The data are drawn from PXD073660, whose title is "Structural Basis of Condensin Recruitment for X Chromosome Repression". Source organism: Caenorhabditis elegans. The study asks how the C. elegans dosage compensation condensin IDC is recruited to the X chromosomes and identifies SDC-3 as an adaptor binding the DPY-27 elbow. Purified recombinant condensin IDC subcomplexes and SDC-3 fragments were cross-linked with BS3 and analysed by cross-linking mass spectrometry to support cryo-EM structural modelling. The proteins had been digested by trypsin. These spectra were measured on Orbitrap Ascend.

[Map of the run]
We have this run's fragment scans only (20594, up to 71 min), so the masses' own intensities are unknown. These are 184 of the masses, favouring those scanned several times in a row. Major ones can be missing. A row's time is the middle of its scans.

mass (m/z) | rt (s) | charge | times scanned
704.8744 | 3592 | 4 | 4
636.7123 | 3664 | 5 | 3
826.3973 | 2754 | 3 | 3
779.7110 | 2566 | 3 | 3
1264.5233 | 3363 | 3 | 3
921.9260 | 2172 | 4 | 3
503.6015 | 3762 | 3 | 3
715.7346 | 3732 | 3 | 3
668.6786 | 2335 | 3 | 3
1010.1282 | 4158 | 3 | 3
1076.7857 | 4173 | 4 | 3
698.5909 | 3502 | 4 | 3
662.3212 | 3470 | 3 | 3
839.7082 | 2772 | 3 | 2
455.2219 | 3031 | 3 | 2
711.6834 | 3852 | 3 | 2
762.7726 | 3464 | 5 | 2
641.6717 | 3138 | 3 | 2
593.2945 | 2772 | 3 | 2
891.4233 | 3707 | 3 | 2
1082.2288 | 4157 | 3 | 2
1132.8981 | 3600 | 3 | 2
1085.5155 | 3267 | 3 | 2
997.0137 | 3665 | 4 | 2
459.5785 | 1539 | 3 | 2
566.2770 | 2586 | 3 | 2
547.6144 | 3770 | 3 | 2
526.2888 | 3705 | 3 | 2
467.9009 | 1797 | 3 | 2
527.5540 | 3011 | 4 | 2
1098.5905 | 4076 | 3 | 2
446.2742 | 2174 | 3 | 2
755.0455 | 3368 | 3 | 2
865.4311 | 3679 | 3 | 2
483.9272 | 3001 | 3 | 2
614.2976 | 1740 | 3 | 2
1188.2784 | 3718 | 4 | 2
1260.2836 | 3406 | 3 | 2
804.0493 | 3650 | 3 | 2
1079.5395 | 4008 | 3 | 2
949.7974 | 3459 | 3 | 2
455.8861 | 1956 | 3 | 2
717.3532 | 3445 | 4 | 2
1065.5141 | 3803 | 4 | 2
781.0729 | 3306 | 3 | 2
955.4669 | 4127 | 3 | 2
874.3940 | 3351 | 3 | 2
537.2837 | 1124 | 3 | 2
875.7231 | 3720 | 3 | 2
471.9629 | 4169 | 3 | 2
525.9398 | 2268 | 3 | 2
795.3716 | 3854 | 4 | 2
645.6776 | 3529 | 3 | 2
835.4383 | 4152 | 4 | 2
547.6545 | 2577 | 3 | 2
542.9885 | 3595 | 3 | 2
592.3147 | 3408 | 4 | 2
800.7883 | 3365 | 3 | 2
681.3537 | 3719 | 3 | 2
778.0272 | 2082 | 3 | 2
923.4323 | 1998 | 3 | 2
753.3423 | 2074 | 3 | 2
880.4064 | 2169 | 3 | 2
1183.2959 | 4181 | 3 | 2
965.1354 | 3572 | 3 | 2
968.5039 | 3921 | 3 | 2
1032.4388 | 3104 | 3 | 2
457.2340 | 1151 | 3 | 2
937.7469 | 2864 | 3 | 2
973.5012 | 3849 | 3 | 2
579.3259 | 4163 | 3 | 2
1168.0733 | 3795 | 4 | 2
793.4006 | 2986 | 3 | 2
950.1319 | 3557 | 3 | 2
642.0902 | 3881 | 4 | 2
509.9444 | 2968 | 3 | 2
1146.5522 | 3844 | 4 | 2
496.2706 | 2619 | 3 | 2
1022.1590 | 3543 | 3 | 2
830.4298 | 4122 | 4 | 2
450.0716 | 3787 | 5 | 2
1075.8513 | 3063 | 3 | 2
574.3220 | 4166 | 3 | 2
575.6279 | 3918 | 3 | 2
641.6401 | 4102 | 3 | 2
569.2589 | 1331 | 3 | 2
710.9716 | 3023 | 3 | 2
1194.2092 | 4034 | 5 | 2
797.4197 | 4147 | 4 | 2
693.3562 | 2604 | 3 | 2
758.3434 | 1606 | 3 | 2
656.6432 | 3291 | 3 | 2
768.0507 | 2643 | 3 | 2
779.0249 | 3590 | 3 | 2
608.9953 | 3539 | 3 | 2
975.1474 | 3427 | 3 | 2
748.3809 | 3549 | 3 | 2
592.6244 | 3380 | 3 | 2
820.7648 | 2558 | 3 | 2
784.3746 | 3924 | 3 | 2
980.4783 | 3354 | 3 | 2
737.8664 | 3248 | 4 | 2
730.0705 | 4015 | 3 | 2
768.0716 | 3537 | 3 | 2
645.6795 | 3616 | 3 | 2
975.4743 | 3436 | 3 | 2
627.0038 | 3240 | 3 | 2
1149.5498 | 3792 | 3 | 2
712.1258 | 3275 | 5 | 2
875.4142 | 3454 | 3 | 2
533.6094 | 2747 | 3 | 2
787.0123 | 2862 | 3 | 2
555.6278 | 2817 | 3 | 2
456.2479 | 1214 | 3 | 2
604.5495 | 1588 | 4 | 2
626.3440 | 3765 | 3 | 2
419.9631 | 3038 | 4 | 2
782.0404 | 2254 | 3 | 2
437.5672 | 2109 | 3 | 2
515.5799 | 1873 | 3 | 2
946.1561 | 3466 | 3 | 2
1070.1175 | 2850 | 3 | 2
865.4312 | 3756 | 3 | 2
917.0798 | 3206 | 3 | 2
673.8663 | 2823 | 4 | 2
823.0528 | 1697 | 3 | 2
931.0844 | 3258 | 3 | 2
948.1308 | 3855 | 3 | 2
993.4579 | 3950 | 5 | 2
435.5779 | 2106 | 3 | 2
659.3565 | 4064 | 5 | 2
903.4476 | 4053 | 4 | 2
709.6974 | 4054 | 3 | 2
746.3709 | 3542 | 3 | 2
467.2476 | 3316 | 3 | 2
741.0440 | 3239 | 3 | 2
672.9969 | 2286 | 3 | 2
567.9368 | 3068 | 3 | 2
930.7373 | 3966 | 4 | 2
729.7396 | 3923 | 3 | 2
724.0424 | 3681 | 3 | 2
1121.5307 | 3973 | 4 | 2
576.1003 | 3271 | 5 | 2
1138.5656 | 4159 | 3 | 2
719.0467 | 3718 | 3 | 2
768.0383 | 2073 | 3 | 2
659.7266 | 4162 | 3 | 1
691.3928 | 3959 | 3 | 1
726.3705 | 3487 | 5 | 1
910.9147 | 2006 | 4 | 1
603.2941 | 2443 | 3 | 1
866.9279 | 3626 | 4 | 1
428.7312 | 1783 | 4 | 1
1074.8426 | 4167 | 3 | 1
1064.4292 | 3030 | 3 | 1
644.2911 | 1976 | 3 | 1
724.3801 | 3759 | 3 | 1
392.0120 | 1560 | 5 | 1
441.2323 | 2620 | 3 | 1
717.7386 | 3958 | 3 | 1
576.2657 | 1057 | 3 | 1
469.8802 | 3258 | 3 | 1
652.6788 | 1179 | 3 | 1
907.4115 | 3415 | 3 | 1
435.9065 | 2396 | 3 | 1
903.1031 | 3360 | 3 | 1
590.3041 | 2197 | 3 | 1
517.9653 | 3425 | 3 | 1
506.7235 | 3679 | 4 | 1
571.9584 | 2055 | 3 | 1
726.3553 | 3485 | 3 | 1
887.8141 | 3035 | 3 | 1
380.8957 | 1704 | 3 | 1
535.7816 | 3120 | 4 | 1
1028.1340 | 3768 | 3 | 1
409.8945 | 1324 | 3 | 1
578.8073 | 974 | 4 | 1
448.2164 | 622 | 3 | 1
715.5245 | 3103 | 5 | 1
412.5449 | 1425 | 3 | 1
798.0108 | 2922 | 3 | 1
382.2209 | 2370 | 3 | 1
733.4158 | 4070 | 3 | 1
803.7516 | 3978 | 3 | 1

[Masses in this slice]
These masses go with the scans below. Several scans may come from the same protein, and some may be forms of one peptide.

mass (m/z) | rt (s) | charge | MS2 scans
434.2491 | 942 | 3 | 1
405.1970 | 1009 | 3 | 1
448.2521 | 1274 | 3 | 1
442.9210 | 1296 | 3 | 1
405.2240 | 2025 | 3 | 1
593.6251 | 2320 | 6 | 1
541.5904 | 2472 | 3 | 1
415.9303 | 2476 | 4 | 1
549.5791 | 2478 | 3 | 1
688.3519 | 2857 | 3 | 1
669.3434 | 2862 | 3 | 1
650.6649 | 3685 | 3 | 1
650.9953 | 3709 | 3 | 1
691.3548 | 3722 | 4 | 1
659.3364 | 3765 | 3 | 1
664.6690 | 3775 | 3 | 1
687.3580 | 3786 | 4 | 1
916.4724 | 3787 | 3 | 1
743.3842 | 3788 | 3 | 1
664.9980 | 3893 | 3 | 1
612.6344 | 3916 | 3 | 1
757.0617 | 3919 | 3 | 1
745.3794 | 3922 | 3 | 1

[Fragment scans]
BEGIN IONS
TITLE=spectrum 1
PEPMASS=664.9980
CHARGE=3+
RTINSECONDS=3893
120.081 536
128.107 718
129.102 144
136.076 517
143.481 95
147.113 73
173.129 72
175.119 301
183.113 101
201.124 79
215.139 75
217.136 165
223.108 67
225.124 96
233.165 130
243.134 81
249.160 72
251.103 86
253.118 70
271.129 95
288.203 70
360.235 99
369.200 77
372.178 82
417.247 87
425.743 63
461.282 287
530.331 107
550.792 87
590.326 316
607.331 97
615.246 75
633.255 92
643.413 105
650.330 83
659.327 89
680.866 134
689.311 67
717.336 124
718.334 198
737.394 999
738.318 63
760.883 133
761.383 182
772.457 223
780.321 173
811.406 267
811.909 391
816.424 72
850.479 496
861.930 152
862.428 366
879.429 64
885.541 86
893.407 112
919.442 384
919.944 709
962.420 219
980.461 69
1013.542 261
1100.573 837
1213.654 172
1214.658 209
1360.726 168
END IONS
Peak labels:
  120.08 imm F
  129.10 a1
  136.08 imm Y
  173.13 int IS-28
  175.12 y1
  183.11 int IS-18
  201.12 int IS
  223.11 int SY-28
  251.10 int SY
  360.24 y3
  369.20 y6^2
  425.74 y7^2
  461.28 y4
  550.79 y9^2
  590.33 y5
  607.33 y10^2
  659.33 parent-17^3
  680.87 y11^2
  737.39 y6
  760.88 y12^2
  761.38 y12^2+i
  811.41 y13^2
  811.91 y13^2+i
  850.48 y7
  861.93 y14^2
  1013.54 y8
  1100.57 y9
  1213.65 y10
  1214.66 y10+i
  1360.73 y11
Putative IDs: {"[Carbamyl]-INTTC[Carbamidomethyl]FISYIFETGKR": "fairly confident, 85%"}

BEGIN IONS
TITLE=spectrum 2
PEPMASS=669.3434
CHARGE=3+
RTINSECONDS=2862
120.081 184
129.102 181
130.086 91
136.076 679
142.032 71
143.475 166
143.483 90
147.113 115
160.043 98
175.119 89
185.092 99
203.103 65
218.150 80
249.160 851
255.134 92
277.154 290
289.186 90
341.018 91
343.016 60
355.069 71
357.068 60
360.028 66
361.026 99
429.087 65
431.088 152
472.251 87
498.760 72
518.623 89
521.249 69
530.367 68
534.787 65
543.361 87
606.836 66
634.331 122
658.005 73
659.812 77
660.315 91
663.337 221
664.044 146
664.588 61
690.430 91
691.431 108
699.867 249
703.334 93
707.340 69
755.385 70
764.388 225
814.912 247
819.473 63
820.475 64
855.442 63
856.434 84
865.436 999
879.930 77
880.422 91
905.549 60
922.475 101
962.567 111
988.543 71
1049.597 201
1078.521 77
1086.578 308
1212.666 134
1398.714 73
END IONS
Peak labels:
  120.08 imm F
  129.10 y1-18
  130.09 y1-17
  136.08 imm Y
  147.11 y1
  185.09 int TT-18
  203.10 int TT
  218.15 y2
  249.16 a2
  277.15 b2
  289.19 y3
  530.37 y5
  606.84 y11^2
  663.34 parent-18^3
  699.87 y13^2
  755.39 y14-18^2
  764.39 y14^2
  814.91 y15^2
  856.43 y16-18^2
  865.44 y16^2
  905.55 y8
  962.57 y9
  1049.60 y10
  1212.67 y11
  1398.71 y13
Putative IDs: {"YLTTEGEYSGFEVKIAAK": "confident, 99%"}

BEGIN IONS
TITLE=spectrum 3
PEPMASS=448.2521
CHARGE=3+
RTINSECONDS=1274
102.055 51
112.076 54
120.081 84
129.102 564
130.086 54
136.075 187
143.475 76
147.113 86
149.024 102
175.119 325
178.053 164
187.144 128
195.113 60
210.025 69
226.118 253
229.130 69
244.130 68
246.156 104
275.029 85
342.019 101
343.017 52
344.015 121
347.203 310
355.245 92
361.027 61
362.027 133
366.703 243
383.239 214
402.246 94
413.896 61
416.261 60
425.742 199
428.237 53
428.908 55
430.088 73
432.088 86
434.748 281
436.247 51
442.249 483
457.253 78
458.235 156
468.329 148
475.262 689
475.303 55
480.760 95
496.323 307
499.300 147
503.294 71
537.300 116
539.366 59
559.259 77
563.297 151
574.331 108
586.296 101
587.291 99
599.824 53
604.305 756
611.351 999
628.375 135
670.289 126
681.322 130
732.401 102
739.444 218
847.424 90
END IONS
Peak labels:
  102.06 imm E
  175.12 y1
  229.13 y2-17
  244.13 int DK
  246.16 y2
  347.20 y3
  355.25 a3
  366.70 y6^2
  383.24 b3
  425.74 b7-18^2
  434.75 b7^2
  442.25 parent-18^3
  457.25 y4-18
  458.24 y4-17
  468.33 a4
  475.26 y4
  480.76 y8^2
  496.32 b4
  537.30 y9^2
  586.30 y5-18
  604.31 y5
  611.35 b5
  732.40 y6
  739.44 b6
  847.42 y7
Putative IDs: {"[Acetyl]-RALLDKEQTAR": "fairly confident, 85%"}

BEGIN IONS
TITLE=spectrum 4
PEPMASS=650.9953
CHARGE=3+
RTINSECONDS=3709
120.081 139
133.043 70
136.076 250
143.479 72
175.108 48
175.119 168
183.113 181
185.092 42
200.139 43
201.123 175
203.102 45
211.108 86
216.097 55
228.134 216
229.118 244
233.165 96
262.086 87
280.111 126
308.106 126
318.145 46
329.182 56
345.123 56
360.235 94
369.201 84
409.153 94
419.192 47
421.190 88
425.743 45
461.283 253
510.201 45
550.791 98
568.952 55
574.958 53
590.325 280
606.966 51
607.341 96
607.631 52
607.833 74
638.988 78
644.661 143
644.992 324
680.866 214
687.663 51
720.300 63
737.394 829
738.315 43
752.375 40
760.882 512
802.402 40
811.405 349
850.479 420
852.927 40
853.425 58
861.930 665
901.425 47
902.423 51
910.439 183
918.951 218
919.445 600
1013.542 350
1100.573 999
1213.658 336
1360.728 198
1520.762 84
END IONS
Peak labels:
  120.08 imm F
  133.04 imm C(cam)
  136.08 imm Y
  175.11 int TT-28
  175.12 y1
  183.11 int IS-18
  185.09 int TT-18
  200.14 a2
  201.12 int IS
  203.10 int TT
  211.11 b2-17
  216.10 int NT
  228.13 b2
  262.09 int TC[Carbamidomethyl]
  280.11 int C[Carbamidomethyl]F-28
  308.11 int C[Carbamidomethyl]F
  329.18 b3
  360.24 y3
  369.20 y6^2
  409.15 int TC[Carbamidomethyl]F
  421.19 int C[Carbamidomethyl]FI
  425.74 y7^2
  461.28 y4
  510.20 int TTC[Carbamidomethyl]F
  550.79 y9^2
  574.96 y14^3
  590.33 y5
  644.66 parent-18^3
  644.99 parent-17^3
  680.87 y11^2
  720.30 b6-17
  737.39 y6
  752.38 y12-17^2
  760.88 y12^2
  802.40 y13-18^2
  811.41 y13^2
  850.48 y7
  852.93 y14-18^2
  853.43 y14-18^2+i
  861.93 y14^2
  910.44 y15-17^2
  918.95 y15^2
  919.45 y15^2+i
  1013.54 y8
  1100.57 y9
  1213.66 y10
  1360.73 y11
  1520.76 y12
Putative IDs: {"INTTC[Carbamidomethyl]FISYIFETGKR at M+1": "leaning, 80%", "IN[Deamidated]TTC[Carbamidomethyl]FISYIFETGKR": "doubtful, 10%"}

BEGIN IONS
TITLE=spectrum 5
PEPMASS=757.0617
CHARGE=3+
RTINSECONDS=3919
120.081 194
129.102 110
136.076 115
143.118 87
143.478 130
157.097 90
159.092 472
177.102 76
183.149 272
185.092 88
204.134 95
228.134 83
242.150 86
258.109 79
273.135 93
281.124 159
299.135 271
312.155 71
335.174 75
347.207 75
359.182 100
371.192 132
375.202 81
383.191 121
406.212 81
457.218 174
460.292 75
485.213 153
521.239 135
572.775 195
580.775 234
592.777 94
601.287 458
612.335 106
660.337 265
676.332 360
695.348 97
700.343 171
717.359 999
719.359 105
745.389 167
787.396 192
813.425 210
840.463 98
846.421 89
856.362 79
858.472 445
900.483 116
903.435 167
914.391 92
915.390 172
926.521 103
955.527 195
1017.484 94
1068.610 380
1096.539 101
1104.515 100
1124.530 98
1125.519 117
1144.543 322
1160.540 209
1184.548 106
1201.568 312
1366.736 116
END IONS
Peak labels:
  120.08 imm F
  143.12 a2
  157.10 int PS-28
  159.09 imm W
  185.09 int PS
  204.13 y1
  228.13 b3
  242.15 int LQ
  258.11 int QE
  281.12 int PSN-18
  299.14 int PSN
  312.16 int PVD
  335.17 y2
  347.21 a4
  359.18 y6^2
  371.19 int LQE
  375.20 b4
  383.19 int PVDA
  406.21 y3
  485.21 int PSNW
  521.24 y4
  592.78 y10-17^2
  601.29 y10^2
  695.35 int PIPSNW
  717.36 y6
  745.39 b7
  840.46 b8-18
  858.47 b8
  903.44 y7
  955.53 b9
  1017.48 y8
  1068.61 b10
  1104.52 y9
  1184.55 y10-17
  1201.57 y10
  1366.74 b13
Putative IDs: {"GLGFLQEIPIPSNWPVDAMK[Carbamidomethyl]": "tentative, 45%", "GLGFLQEIPIPSNWPVDAM[Carbamidomethyl]K": "doubtful, 30%"}

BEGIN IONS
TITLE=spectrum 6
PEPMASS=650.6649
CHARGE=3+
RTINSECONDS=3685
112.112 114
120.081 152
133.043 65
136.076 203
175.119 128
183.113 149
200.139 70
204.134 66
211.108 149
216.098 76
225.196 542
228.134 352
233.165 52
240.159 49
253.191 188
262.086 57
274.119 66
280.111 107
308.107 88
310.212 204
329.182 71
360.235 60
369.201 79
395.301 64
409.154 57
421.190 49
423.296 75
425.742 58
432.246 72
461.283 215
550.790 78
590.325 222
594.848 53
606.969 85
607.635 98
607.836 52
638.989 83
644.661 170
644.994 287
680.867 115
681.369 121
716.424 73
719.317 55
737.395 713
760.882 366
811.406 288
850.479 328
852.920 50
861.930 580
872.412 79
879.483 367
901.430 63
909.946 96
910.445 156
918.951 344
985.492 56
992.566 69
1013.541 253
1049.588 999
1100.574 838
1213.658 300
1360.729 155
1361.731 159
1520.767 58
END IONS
Relative to scan 1, this peptide measures about 43.00 Da lighter. Shared peaks include that scan's y9, y9^2, y10, y11, y11^2, y12^2, y13^2 and y14^2.
Peak labels:
  120.08 imm F
  133.04 imm C(cam)
  136.08 imm Y
  175.12 y1
  200.14 a2
  211.11 b2-17
  216.10 int NT
  228.13 b2
  262.09 int TC[Carbamidomethyl]
  280.11 int C[Carbamidomethyl]F-28
  308.11 int C[Carbamidomethyl]F
  329.18 b3
  360.24 y3
  369.20 y6^2
  409.15 int TC[Carbamidomethyl]F
  421.19 int C[Carbamidomethyl]FI
  425.74 y7^2
  461.28 y4
  550.79 y9^2
  590.33 y5
  644.66 parent-18^3
  644.99 parent-17^3
  680.87 y11^2
  681.37 y11^2+i
  719.32 b6-18
  737.40 y6
  760.88 y12^2
  811.41 y13^2
  850.48 y7
  852.92 y14-18^2
  861.93 y14^2
  909.95 y15-18^2
  910.45 y15-17^2
  918.95 y15^2
  1013.54 y8
  1100.57 y9
  1213.66 y10
  1360.73 y11
  1361.73 y11+i
  1520.77 y12
Putative IDs: {"INTTC[Carbamidomethyl]FISYIFETGKR": "confident, 99%"}

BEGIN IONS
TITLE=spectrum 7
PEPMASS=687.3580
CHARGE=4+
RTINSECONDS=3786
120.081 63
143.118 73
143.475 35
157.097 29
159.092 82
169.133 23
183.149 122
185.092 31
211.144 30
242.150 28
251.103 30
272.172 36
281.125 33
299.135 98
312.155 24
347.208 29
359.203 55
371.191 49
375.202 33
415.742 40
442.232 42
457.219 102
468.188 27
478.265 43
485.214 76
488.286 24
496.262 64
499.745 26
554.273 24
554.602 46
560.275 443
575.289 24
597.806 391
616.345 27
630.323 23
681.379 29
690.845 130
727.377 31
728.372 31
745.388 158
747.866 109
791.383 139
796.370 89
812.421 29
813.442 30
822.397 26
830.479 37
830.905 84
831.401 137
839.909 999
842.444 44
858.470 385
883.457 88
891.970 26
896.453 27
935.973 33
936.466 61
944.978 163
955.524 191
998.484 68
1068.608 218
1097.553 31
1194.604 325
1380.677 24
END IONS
Peak labels:
  120.08 imm F
  143.12 a2
  157.10 int PS-28
  159.09 imm W
  183.15 int IP-28
  185.09 int PS
  211.14 int IP
  242.15 int LQ
  272.17 y2
  281.13 int PSN-18
  299.14 int PSN
  312.16 int PVD
  347.21 a4
  359.20 y3
  371.19 int LQE
  375.20 b4
  442.23 y7^2
  485.21 int PSNW
  488.29 b5
  496.26 y4
  499.75 y8^2
  560.28 y14^3
  597.81 y10^2
  616.35 b6
  630.32 y16^3
  681.38 y5
  690.85 y11^2
  727.38 b7-18
  745.39 b7
  747.87 y12^2
  791.38 y13^2
  812.42 y6
  830.48 a8
  830.91 y14-18^2
  831.40 y14-17^2
  839.91 y14^2
  858.47 b8
  883.46 y7
  896.45 y15^2
  935.97 y16-18^2
  936.47 y16-17^2
  944.98 y16^2
  955.52 b9
  998.48 y8
  1068.61 b10
  1097.55 y9
  1194.60 y10
  1380.68 y11
Putative IDs: {"GLGFLQEIPIPSNWPVDAMK[Carbamidomethyl]HSPR": "leaning, 70%"}

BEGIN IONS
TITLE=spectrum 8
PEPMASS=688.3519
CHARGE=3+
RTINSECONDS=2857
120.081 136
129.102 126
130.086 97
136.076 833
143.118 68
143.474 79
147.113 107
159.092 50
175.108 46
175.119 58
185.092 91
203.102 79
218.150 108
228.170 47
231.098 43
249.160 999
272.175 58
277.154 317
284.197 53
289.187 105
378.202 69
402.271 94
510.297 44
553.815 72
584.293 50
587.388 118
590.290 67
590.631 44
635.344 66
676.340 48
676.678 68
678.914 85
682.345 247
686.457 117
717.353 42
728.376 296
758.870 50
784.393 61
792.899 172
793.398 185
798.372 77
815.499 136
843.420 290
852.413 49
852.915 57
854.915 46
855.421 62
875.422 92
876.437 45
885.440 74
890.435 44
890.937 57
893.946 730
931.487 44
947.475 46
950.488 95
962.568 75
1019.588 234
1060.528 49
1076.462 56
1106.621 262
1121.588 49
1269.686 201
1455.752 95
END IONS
Compared with scan 2, this peptide measures about 57.03 Da heavier. Recurring here: that scan's b2, y1, y2 and y3. Moved by the same mass: scan 2's y5 to 587.39, y8 to 962.57, y9 to 1019.59, y10 to 1106.62, y11 to 1269.69.
Peak labels:
  120.08 imm F
  129.10 y1-18
  130.09 y1-17
  136.08 imm Y
  147.11 y1
  175.11 int TT-28
  185.09 int TT-18
  203.10 int TT
  218.15 y2
  231.10 int TE
  249.16 a2
  277.15 b2
  289.19 y3
  378.20 b3
  402.27 y4
  510.30 y9^2
  553.82 y10^2
  587.39 y5
  635.34 y11^2
  682.35 parent-18^3
  686.46 y6
  728.38 y13^2
  784.39 y14-17^2
  792.90 y14^2
  793.40 y14^2+i
  815.50 y7
  843.42 y15^2
  885.44 y16-17^2
  893.95 y16^2
  950.49 y17^2
  962.57 y8
  1019.59 y9
  1106.62 y10
  1269.69 y11
  1455.75 y13
Putative IDs: {"YLTTEGEYSGFEVK[Carbamidomethyl]IAAK": "fairly confident, 90%"}

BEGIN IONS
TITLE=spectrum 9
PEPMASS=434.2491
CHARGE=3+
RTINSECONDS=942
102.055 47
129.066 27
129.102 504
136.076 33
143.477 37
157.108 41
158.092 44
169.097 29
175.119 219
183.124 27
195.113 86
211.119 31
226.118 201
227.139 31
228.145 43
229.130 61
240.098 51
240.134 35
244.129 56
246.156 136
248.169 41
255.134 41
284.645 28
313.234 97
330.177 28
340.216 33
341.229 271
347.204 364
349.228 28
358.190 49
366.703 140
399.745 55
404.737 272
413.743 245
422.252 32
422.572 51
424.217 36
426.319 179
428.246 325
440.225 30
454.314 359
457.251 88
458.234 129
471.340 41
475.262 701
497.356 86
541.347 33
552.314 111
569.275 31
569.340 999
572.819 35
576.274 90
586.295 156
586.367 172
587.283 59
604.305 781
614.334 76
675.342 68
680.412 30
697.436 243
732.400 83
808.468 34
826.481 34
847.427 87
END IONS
Against scan 3, this peptide measures about 42.01 Da lighter. Recurring here: scan 3's y1, y2, y3, y4, y5, y6, y6^2 and y7. Shifted by that mass, divided by the ion's charge: that scan's b3 to 341.23, b4 to 454.31, b5 to 569.34, b6 to 697.44, b7^2 to 413.74.
Peak labels:
  102.06 imm E
  157.11 y1-18
  158.09 y1-17
  175.12 y1
  211.12 b2-17
  228.15 b2
  229.13 y2-17
  244.13 int DK
  246.16 y2
  313.23 a3
  330.18 y3-17
  340.22 b6-18^2
  341.23 b3
  347.20 y3
  358.19 y6-17^2
  366.70 y6^2
  404.74 b7-18^2
  413.74 b7^2
  424.22 y7^2
  426.32 a4
  428.25 parent-18^3
  454.31 b4
  457.25 y4-18
  458.23 y4-17
  475.26 y4
  541.35 a5
  552.31 b5-17
  569.34 b5
  572.82 y10^2
  586.30 y5-18
  587.28 y5-17
  604.31 y5
  680.41 b6-17
  697.44 b6
  732.40 y6
  808.47 b7-18
  826.48 b7
  847.43 y7
Putative IDs: {"RALLDKEQTAR": "confident, 99%"}

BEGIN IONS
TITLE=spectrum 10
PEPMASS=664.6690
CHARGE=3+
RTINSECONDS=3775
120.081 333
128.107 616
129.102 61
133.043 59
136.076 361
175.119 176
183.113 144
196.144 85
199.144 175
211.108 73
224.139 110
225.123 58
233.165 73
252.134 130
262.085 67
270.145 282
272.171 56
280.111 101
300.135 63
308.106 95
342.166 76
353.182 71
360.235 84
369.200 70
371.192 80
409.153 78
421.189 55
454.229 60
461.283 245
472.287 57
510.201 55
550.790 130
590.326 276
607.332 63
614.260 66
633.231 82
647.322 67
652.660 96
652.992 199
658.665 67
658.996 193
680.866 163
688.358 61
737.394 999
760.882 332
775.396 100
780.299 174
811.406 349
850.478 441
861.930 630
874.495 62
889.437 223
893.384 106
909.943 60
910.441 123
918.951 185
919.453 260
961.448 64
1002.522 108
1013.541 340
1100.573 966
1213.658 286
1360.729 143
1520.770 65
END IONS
Compared with scan 6, this peptide measures about 42.01 Da heavier. Shared peaks include that scan's y10, y11, y11^2, y12, y12^2, y13^2, y14^2 and y15^2. Moved by the same mass: scan 6's b2 to 270.15, b3 to 371.19.
Peak labels:
  120.08 imm F
  128.11 a1
  133.04 imm C(cam)
  136.08 imm Y
  175.12 y1
  252.13 b2-18
  262.09 int TC[Carbamidomethyl]
  270.15 b2
  280.11 int C[Carbamidomethyl]F-28
  308.11 int C[Carbamidomethyl]F
  353.18 b3-18
  360.24 y3
  369.20 y6^2
  371.19 b3
  409.15 int TC[Carbamidomethyl]F
  421.19 int C[Carbamidomethyl]FI
  454.23 b4-18
  461.28 y4
  510.20 int TTC[Carbamidomethyl]F
  550.79 y9^2
  590.33 y5
  607.33 y10^2
  614.26 b5-18
  658.67 parent-18^3
  659.00 parent-17^3
  680.87 y11^2
  737.39 y6
  760.88 y12^2
  811.41 y13^2
  850.48 y7
  861.93 y14^2
  909.94 y15-18^2
  910.44 y15-17^2
  918.95 y15^2
  919.45 y15^2+i
  961.45 b8-18
  1013.54 y8
  1100.57 y9
  1213.66 y10
  1360.73 y11
  1520.77 y12
Putative IDs: {"[Acetyl]-INTTC[Carbamidomethyl]FISYIFETGKR": "leaning, 80%"}

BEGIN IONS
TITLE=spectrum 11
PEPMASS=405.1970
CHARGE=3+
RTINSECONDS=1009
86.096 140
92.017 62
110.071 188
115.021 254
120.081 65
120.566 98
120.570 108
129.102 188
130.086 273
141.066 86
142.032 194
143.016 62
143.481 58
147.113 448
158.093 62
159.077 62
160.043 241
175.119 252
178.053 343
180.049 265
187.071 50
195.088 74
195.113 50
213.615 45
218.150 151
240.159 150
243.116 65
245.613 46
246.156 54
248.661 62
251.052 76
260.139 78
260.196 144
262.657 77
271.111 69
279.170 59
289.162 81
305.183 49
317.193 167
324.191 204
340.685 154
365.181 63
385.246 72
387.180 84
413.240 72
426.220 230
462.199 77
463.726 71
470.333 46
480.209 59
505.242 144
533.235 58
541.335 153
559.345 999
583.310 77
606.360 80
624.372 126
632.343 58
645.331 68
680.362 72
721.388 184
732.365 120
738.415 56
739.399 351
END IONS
Peak labels:
  110.07 imm H
  158.09 y1-17
  175.12 y1
  246.16 y2
  260.14 a2
  317.19 y3
  463.73 y9^2
  645.33 y6
  732.37 y7
Putative IDs: {"TWGHSDNVAAR": "fairly confident, 85%"}

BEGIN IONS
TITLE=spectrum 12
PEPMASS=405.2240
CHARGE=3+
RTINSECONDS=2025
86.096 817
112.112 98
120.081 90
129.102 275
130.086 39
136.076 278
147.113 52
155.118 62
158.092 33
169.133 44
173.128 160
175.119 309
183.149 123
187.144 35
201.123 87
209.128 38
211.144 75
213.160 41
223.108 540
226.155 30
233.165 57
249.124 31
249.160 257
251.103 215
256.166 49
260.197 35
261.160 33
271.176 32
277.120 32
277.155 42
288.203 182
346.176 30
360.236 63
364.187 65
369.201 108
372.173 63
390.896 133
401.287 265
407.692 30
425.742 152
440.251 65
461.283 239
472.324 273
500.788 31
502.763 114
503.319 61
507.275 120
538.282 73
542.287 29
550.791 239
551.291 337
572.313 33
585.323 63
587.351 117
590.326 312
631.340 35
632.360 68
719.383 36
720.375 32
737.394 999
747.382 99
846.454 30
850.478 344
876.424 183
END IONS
Compared with scan 6, this peptide measures about 736.32 Da lighter. Recurring here: scan 6's y3, y4, y5, y6, y6^2, y7, y7^2 and y9^2.
Peak labels:
  86.10 imm L/I
  120.08 imm F
  136.08 imm Y
  158.09 y1-17
  173.13 a2
  175.12 y1
  201.12 b2
  223.11 int SY-28
  233.17 int IF-28
  249.12 int FE-28
  249.16 int YI-28
  251.10 int SY
  261.16 int IF
  277.12 int FE
  277.16 int YI
  346.18 b3-18
  360.24 y3
  364.19 b3
  369.20 y6^2
  425.74 y7^2
  461.28 y4
  507.28 y8^2
  550.79 y9^2
  572.31 y5-18
  590.33 y5
  719.38 y6-18
  720.38 y6-17
  737.39 y6
  850.48 y7
Putative IDs: {"ISYIFETGKR": "confident, 99%"}

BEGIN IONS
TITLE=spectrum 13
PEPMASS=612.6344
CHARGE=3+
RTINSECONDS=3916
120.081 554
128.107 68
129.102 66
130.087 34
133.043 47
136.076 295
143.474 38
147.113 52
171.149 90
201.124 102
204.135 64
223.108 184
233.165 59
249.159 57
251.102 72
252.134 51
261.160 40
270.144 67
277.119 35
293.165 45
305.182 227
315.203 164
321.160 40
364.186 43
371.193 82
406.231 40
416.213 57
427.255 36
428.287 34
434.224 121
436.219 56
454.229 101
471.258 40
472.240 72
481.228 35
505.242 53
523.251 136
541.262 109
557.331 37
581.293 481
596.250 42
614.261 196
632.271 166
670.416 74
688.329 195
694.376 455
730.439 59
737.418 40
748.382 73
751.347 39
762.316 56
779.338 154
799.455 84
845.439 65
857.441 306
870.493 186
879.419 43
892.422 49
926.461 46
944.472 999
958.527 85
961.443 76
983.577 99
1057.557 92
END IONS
Peak labels:
  120.08 imm F
  128.11 a1
  129.10 y1-18
  130.09 y1-17
  133.04 imm C(cam)
  136.08 imm Y
  147.11 y1
  201.12 int IS
  204.14 y2
  223.11 int SY-28
  233.17 int FI-28
  251.10 int SY
  252.13 b2-18
  261.16 int FI
  270.14 b2
  277.12 int FE
  305.18 y3
  364.19 int ISY
  371.19 b3
  416.21 y4-18
  434.22 y4
  454.23 b4-18
  472.24 b4
  581.29 y5
  614.26 b5-18
  632.27 b5
  694.38 y6
  751.35 a6
  762.32 b6-17
  779.34 b6
  857.44 y7
  892.42 b7
  926.46 y8-18
  944.47 y8
  961.44 b8-18
  1057.56 y9
Putative IDs: {"[Acetyl]-INTTC[Carbamidomethyl]FISYIFETGK": "fairly confident, 85%"}

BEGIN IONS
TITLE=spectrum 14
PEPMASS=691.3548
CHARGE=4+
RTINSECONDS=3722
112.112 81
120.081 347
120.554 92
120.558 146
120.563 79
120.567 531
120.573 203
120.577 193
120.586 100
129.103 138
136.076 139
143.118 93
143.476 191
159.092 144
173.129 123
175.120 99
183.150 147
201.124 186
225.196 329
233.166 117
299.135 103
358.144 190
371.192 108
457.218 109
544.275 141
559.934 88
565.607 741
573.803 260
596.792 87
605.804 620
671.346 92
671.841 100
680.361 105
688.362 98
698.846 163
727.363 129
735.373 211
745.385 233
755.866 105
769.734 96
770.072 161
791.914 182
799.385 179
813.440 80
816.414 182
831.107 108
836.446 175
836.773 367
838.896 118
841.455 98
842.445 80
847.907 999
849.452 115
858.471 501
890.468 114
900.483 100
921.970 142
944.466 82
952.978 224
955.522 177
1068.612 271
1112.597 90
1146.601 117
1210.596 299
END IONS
Peak labels:
  120.08 imm F
  143.12 a2
  159.09 imm W
  175.12 y1
  299.14 int PSN
  371.19 int LQE
  565.61 y14^3
  573.80 y10-64^2
  596.79 y10-18^2
  605.80 y10^2
  698.85 y11^2
  745.39 b7
  755.87 y12^2
  799.39 y13^2
  838.90 y14-18^2
  841.46 b8-17
  842.45 y7
  847.91 y14^2
  858.47 b8
  944.47 y16-17^2
  952.98 y16^2
  955.52 b9
  1068.61 b10
  1146.60 y10-64
  1210.60 y10
Putative IDs: {"GLGFLQEIPIPSNWPVD[Carbamidomethyl]AM[Oxidation]KHSPR": "doubtful, 15%", "GLGFLQEIPIPSNWPVDAM[Oxidation]K[Carbamidomethyl]HSPR": "doubtful, 10%", "GLGFLQEIPIPSNWPVDAM[Oxidation]KH[Carbamidomethyl]SPR": "doubtful, 10%"}

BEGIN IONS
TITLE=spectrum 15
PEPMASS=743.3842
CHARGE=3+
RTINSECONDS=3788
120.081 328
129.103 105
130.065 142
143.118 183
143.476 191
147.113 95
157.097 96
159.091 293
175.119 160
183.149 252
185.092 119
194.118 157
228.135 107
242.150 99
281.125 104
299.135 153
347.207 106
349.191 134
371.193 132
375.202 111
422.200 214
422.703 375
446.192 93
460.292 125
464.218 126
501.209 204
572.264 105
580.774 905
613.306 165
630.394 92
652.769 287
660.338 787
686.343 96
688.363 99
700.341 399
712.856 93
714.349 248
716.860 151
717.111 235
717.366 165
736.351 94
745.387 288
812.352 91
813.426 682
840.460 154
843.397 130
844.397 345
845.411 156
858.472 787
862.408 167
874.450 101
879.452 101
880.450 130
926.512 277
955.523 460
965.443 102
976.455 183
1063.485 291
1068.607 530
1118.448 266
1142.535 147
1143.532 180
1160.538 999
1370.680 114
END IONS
Peak labels:
  120.08 imm F
  129.10 y1-18
  143.12 a2
  147.11 y1
  157.10 int PS-28
  159.09 imm W
  185.09 int PS
  228.14 b3
  242.15 int LQ
  281.13 int PSN-18
  299.14 int PSN
  347.21 a4
  349.19 y3
  371.19 int LQE
  375.20 b4
  422.70 y7-18^2
  464.22 y4
  501.21 int PSNW[Oxidation]
  572.26 y10-17^2
  580.77 y10^2
  660.34 y6
  745.39 b7
  840.46 b8-18
  844.40 y7-18
  858.47 b8
  862.41 y7
  955.52 b9
  976.46 y8
  1063.49 y9
  1068.61 b10
  1142.54 y10-18
  1143.53 y10-18+i
  1160.54 y10
  1370.68 y12
Putative IDs: {"GLGFLQEIPIPSNW[Oxidation]PVDAMK": "confident, 99%"}

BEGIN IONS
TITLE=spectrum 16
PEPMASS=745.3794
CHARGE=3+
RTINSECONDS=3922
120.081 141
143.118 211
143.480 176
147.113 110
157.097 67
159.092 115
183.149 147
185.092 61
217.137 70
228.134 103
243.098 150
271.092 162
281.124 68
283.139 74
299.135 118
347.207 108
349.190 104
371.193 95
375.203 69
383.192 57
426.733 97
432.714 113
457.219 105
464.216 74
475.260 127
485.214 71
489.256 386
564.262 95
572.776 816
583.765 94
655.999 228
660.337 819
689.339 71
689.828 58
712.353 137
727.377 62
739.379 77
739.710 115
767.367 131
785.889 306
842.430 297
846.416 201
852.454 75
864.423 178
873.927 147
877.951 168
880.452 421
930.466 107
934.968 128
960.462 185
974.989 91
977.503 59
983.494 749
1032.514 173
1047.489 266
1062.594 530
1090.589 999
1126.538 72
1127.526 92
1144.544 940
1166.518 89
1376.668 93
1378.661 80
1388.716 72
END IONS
Against scan 15, this peptide measures about 5.99 Da heavier. Recurring here: scan 15's b3, b4, y1, y3, y4 and y6.
Peak labels:
  120.08 imm F
  143.12 a2
  147.11 y1
  157.10 int PS-28
  159.09 imm W
  185.09 int PS
  228.13 b3
  281.12 int PSN-18
  299.14 int PSN
  347.21 a4
  349.19 y3
  375.20 b4
  383.19 int PVDA
  464.22 y4
  485.21 int PSNW
  564.26 y10-17^2
  572.78 y10^2
  660.34 y6
  739.38 parent-18^3
  739.71 parent-17^3
  767.37 b7
  846.42 y7
  852.45 a8
  873.93 y15^2
  880.45 b8
  930.47 y16^2
  960.46 y8
  977.50 b9
  1032.51 y18^2
  1047.49 y9
  1062.59 a10
  1090.59 b10
  1126.54 y10-18
  1127.53 y10-17
  1144.54 y10
  1388.72 b13
Putative IDs: {"GLGFLQEIPIPSNWPVDAMK, carrying a sodium ion in place of a proton (+21.982 Da) at an undetermined site": "fairly confident, 90%"}

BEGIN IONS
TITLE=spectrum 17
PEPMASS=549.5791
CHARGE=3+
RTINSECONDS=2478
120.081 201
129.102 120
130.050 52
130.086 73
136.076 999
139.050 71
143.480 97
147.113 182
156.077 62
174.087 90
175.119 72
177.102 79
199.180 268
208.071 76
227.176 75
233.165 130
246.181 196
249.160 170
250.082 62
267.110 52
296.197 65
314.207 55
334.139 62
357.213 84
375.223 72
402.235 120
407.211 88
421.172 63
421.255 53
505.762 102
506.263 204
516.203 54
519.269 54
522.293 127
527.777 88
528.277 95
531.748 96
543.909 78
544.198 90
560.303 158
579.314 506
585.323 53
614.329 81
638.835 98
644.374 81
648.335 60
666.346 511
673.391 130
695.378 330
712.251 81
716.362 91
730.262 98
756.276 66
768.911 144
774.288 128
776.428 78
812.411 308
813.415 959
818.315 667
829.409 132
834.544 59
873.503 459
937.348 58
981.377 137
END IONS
Peak labels:
  120.08 imm F
  129.10 y1-18
  130.09 y1-17
  136.08 imm Y
  147.11 y1
  246.18 y2
  249.16 a2
  334.14 int GFE
  357.21 y3-18
  375.22 y3
  421.17 int SGFE
  522.29 y4
  579.31 y5
  648.34 y6-18
  666.35 y6
  818.32 b7
  829.41 y7
  981.38 b8
Putative IDs: {"YLTTEGEYSGFEVK, carrying an aluminium ion in place of three protons (+23.958 Da) at an undetermined site": "fairly confident, 90%"}

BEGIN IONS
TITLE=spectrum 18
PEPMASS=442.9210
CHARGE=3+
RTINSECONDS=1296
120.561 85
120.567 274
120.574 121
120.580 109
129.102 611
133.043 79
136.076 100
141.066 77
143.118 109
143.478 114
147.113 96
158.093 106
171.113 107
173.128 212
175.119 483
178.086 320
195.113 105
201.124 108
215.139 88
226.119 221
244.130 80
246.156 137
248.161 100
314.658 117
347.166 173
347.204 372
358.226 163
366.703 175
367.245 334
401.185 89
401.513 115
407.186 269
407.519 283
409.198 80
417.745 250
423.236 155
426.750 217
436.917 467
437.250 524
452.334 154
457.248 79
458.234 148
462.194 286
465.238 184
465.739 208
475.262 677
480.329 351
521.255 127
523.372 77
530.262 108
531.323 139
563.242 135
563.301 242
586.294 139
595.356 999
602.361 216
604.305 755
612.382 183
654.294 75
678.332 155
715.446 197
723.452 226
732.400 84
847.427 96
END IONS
Compared with scan 9, this peptide measures about 26.02 Da heavier. Shared peaks include scan 9's y1, y2, y3, y4, y5, y6, y6^2 and y7. Moved by the same mass, divided by the ion's charge: that scan's b3 to 367.25, b4 to 480.33, b5 to 595.36, b6 to 723.45, b7^2 to 426.75.
Peak labels:
  158.09 y1-17
  175.12 y1
  244.13 int DK
  246.16 y2
  347.20 y3
  366.70 y6^2
  367.25 b3
  417.75 b7-18^2
  426.75 b7^2
  436.92 parent-18^3
  437.25 parent-17^3
  452.33 a4
  457.25 y4-18
  458.23 y4-17
  475.26 y4
  480.33 b4
  586.29 y5-18
  595.36 b5
  604.31 y5
  723.45 b6
  732.40 y6
  847.43 y7
Putative IDs: {"[Delta:H(2)C(2)]-RALLDKEQTAR": "leaning, 80%"}

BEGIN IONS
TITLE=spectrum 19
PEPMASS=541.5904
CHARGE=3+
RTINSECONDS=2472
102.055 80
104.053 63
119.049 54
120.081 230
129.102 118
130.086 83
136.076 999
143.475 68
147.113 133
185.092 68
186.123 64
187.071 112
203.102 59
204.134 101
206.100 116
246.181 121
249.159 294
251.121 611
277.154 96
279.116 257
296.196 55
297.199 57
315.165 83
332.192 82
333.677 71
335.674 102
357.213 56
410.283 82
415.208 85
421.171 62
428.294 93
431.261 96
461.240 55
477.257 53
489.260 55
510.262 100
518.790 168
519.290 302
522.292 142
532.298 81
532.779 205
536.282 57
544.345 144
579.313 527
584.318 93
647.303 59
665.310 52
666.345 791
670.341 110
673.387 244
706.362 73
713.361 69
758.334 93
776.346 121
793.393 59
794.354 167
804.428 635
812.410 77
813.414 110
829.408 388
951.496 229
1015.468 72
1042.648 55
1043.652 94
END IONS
Against scan 17, the neutral mass is about 23.97 Da lighter. Recurring here: that scan's y1, y2, y4, y5, y6 and y7. Shifted by that mass: that scan's b7 to 794.35.
Peak labels:
  102.06 imm E
  120.08 imm F
  129.10 y1-18
  130.09 y1-17
  136.08 imm Y
  147.11 y1
  185.09 int TT-18
  187.07 int EG
  203.10 int TT
  246.18 y2
  249.16 a2
  277.15 b2
  333.68 y6^2
  357.21 y3-18
  415.21 y7^2
  421.17 int SGFE
  461.24 b4-18
  522.29 y4
  579.31 y5
  647.30 b6-18
  665.31 b6
  666.35 y6
  776.35 b7-18
  794.35 b7
  829.41 y7
  1015.47 y9
Putative IDs: {"YLTTEGEYSGFEVK": "confident, 99%"}

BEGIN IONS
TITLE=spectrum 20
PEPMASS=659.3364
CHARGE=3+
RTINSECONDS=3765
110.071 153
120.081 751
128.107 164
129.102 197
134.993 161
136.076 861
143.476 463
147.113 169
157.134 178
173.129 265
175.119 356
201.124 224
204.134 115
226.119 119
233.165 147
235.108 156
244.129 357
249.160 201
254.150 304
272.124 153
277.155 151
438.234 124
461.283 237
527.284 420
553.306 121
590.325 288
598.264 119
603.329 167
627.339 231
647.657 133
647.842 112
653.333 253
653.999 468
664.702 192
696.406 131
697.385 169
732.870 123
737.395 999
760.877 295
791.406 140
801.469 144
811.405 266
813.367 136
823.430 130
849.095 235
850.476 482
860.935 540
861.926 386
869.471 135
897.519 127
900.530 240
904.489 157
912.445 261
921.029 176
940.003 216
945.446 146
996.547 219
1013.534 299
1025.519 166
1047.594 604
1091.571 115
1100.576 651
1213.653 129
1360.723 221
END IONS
Against scan 6, this peptide measures about 26.01 Da heavier. The peaks in common include that scan's y7, y8, y9, y10, y11, y12^2, y13^2 and y14^2. Moved by the same mass: scan 6's b2 to 254.15.
Peak labels:
  120.08 imm F
  136.08 imm Y
  173.13 int IS-28
  175.12 y1
  201.12 int IS
  249.16 int YI-28
  254.15 b2
  277.16 int YI
  438.23 b4-18
  461.28 y4
  590.33 y5
  598.26 b5-18
  653.33 parent-18^3
  737.40 y6
  760.88 y12^2
  811.41 y13^2
  850.48 y7
  861.93 y14^2
  945.45 b8-18
  1013.53 y8
  1100.58 y9
  1213.65 y10
  1360.72 y11
Putative IDs: {"[Delta:H(2)C(2)]-INTTC[Carbamidomethyl]FISYIFETGKR": "leaning, 75%"}

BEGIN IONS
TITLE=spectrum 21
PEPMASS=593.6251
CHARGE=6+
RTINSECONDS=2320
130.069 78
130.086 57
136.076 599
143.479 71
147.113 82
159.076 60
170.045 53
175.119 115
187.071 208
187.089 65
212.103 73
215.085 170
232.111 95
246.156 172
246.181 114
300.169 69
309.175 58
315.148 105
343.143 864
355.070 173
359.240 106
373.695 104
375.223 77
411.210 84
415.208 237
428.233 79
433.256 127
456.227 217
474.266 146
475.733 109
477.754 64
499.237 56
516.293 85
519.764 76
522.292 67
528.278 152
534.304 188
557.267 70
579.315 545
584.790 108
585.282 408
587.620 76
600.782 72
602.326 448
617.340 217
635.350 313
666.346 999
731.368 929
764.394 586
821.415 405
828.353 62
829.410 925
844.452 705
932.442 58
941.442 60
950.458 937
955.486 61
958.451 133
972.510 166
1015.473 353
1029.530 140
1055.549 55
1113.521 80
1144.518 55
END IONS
Peak labels:
  130.09 y1-17
  136.08 imm Y
  147.11 y1
  246.18 y2
  375.22 y3
  415.21 y7^2
  433.26 int RYL
  499.24 y9-18^2
  522.29 y4
  534.30 int RYLT
  579.32 y5
  666.35 y6
  829.41 y7
  958.45 y8
  1015.47 y9
  1144.52 y10
Putative IDs: {"IN[Deamidated]TTC[Carbamidomethyl]FISYIFETGKRYLTTEGEYSGFEVK at M+2": "leaning, 80%", "INTTC[Carbamidomethyl]FISYIFETGKRYLTTEGEYSGFEVK at M+3": "doubtful, 10%"}

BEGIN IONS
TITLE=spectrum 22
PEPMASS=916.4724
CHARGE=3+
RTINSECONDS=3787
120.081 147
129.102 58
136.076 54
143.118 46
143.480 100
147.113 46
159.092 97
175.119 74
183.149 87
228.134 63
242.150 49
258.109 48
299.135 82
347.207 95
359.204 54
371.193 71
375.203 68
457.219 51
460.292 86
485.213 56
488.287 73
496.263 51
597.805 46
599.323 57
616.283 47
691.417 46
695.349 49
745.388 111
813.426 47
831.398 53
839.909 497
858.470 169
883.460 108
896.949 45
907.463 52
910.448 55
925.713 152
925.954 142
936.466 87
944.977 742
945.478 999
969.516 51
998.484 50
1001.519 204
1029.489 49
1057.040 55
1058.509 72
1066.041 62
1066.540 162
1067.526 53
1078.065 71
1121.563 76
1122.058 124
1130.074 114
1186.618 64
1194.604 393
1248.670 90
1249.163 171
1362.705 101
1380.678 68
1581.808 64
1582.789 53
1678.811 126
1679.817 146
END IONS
Peak labels:
  120.08 imm F
  143.12 a2
  159.09 imm W
  175.12 y1
  228.13 b3
  299.14 int PSN
  347.21 a4
  359.20 y3
  371.19 int LQE
  375.20 b4
  460.29 a5
  485.21 int PSNW
  488.29 b5
  496.26 y4
  599.32 b6-17
  695.35 int PIPSNW
  745.39 b7
  831.40 y14-18^2
  858.47 b8
  896.95 y15^2
  936.47 y16-18^2
  945.48 y16^2
  1066.54 y18^2
  1121.56 y19-18^2
  1122.06 y19-17^2
Putative IDs: {"GLGFLQEIPIPSNWPVDAM[Oxidation]K[Acetyl]HSPR": "doubtful, 25%"}

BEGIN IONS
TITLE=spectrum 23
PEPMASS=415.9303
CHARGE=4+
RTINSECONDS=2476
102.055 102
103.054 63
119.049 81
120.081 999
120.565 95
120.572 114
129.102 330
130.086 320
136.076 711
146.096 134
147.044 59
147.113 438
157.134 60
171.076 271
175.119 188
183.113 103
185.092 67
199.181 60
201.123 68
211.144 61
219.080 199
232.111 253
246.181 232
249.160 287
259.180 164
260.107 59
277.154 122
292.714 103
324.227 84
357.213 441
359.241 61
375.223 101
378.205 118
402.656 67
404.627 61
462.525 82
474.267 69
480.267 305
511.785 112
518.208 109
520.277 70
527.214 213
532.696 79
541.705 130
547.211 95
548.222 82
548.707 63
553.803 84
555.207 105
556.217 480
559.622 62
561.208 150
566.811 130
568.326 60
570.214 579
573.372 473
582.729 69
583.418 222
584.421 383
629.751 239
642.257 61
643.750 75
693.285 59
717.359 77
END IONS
Peak labels:
  102.06 imm E
  120.08 imm F
  129.10 y1-18
  130.09 y1-17
  136.08 imm Y
  147.11 y1
  246.18 y2
  249.16 a2
  277.15 b2
  357.21 y3-18
  375.22 y3
  378.21 b3
  518.21 y9-18^2
  527.21 y9^2
  582.73 y10-18^2
  642.26 y11^2
Putative IDs: {"YLTTEGEYSGFEVK and a calcium ion in place of two protons (+37.947 Da), position not fixed by the fragments": "tentative, 40%"}

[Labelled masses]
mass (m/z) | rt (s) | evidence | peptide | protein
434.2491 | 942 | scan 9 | RALLDKEQTAR | capg-1
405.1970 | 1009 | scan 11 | TWGHSDNVAAR | capg-1
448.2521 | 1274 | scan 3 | [Acetyl]-RALLDKEQTAR | capg-1
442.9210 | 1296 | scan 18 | [Delta:H(2)C(2)]-RALLDKEQTAR (uncertain) | capg-1, if the peptide is right
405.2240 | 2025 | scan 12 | ISYIFETGKR | capg-1
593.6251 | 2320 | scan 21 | IN[Deamidated]TTC[Carbamidomethyl]FISYIFETGKRYLTTEGEYSGFEVK at M+2 (uncertain) | capg-1
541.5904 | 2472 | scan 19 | YLTTEGEYSGFEVK | capg-1
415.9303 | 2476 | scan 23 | YLTTEGEYSGFEVK and a calcium ion in place of two protons (+37.947 Da), position not fixed by the fragments (only a guess) | capg-1, if the peptide is right
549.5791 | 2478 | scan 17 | YLTTEGEYSGFEVK with an aluminium ion in place of three protons (+23.958 Da); the site is not settled | capg-1
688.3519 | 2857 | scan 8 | YLTTEGEYSGFEVK[Carbamidomethyl]IAAK | capg-1
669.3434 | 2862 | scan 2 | YLTTEGEYSGFEVKIAAK | capg-1
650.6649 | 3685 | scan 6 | INTTC[Carbamidomethyl]FISYIFETGKR | capg-1
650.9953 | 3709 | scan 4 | INTTC[Carbamidomethyl]FISYIFETGKR at M+1 (uncertain) | capg-1
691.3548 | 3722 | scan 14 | GLGFLQEIPIPSNWPVD[Carbamidomethyl]AM[Oxidation]KHSPR (only a guess) | capg-1, if the peptide is right
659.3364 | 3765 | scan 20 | [Delta:H(2)C(2)]-INTTC[Carbamidomethyl]FISYIFETGKR (uncertain) | capg-1, if the peptide is right
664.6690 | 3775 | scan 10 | [Acetyl]-INTTC[Carbamidomethyl]FISYIFETGKR (uncertain) | capg-1, if the peptide is right
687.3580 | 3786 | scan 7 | GLGFLQEIPIPSNWPVDAMK[Carbamidomethyl]HSPR (uncertain) | capg-1, if the peptide is right
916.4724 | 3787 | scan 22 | GLGFLQEIPIPSNWPVDAM[Oxidation]K[Acetyl]HSPR (only a guess) | capg-1, if the peptide is right
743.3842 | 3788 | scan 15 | GLGFLQEIPIPSNW[Oxidation]PVDAMK | capg-1
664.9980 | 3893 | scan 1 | [Carbamyl]-INTTC[Carbamidomethyl]FISYIFETGKR | capg-1
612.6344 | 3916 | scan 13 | [Acetyl]-INTTC[Carbamidomethyl]FISYIFETGK | capg-1
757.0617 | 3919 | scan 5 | GLGFLQEIPIPSNWPVDAMK[Carbamidomethyl] (only a guess) | capg-1, if the peptide is right
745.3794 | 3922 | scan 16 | GLGFLQEIPIPSNWPVDAMK with a sodium ion in place of a proton (+21.982 Da) (unlocalised) | capg-1

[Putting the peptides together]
- Scans 1, 2, 3, 4, 6, 8, 9, 11, 12, 13, 15, 16, 17, 19 and 21: 9 peptides of Condensin complex subunit capg-1 (capg-1, G5EFJ4). These scans cover residues 186-230, 237-247 and 253-272 of its 1153 residues. Scans 5, 7, 10, 14, 18, 20, 22 and 23 may belong here too.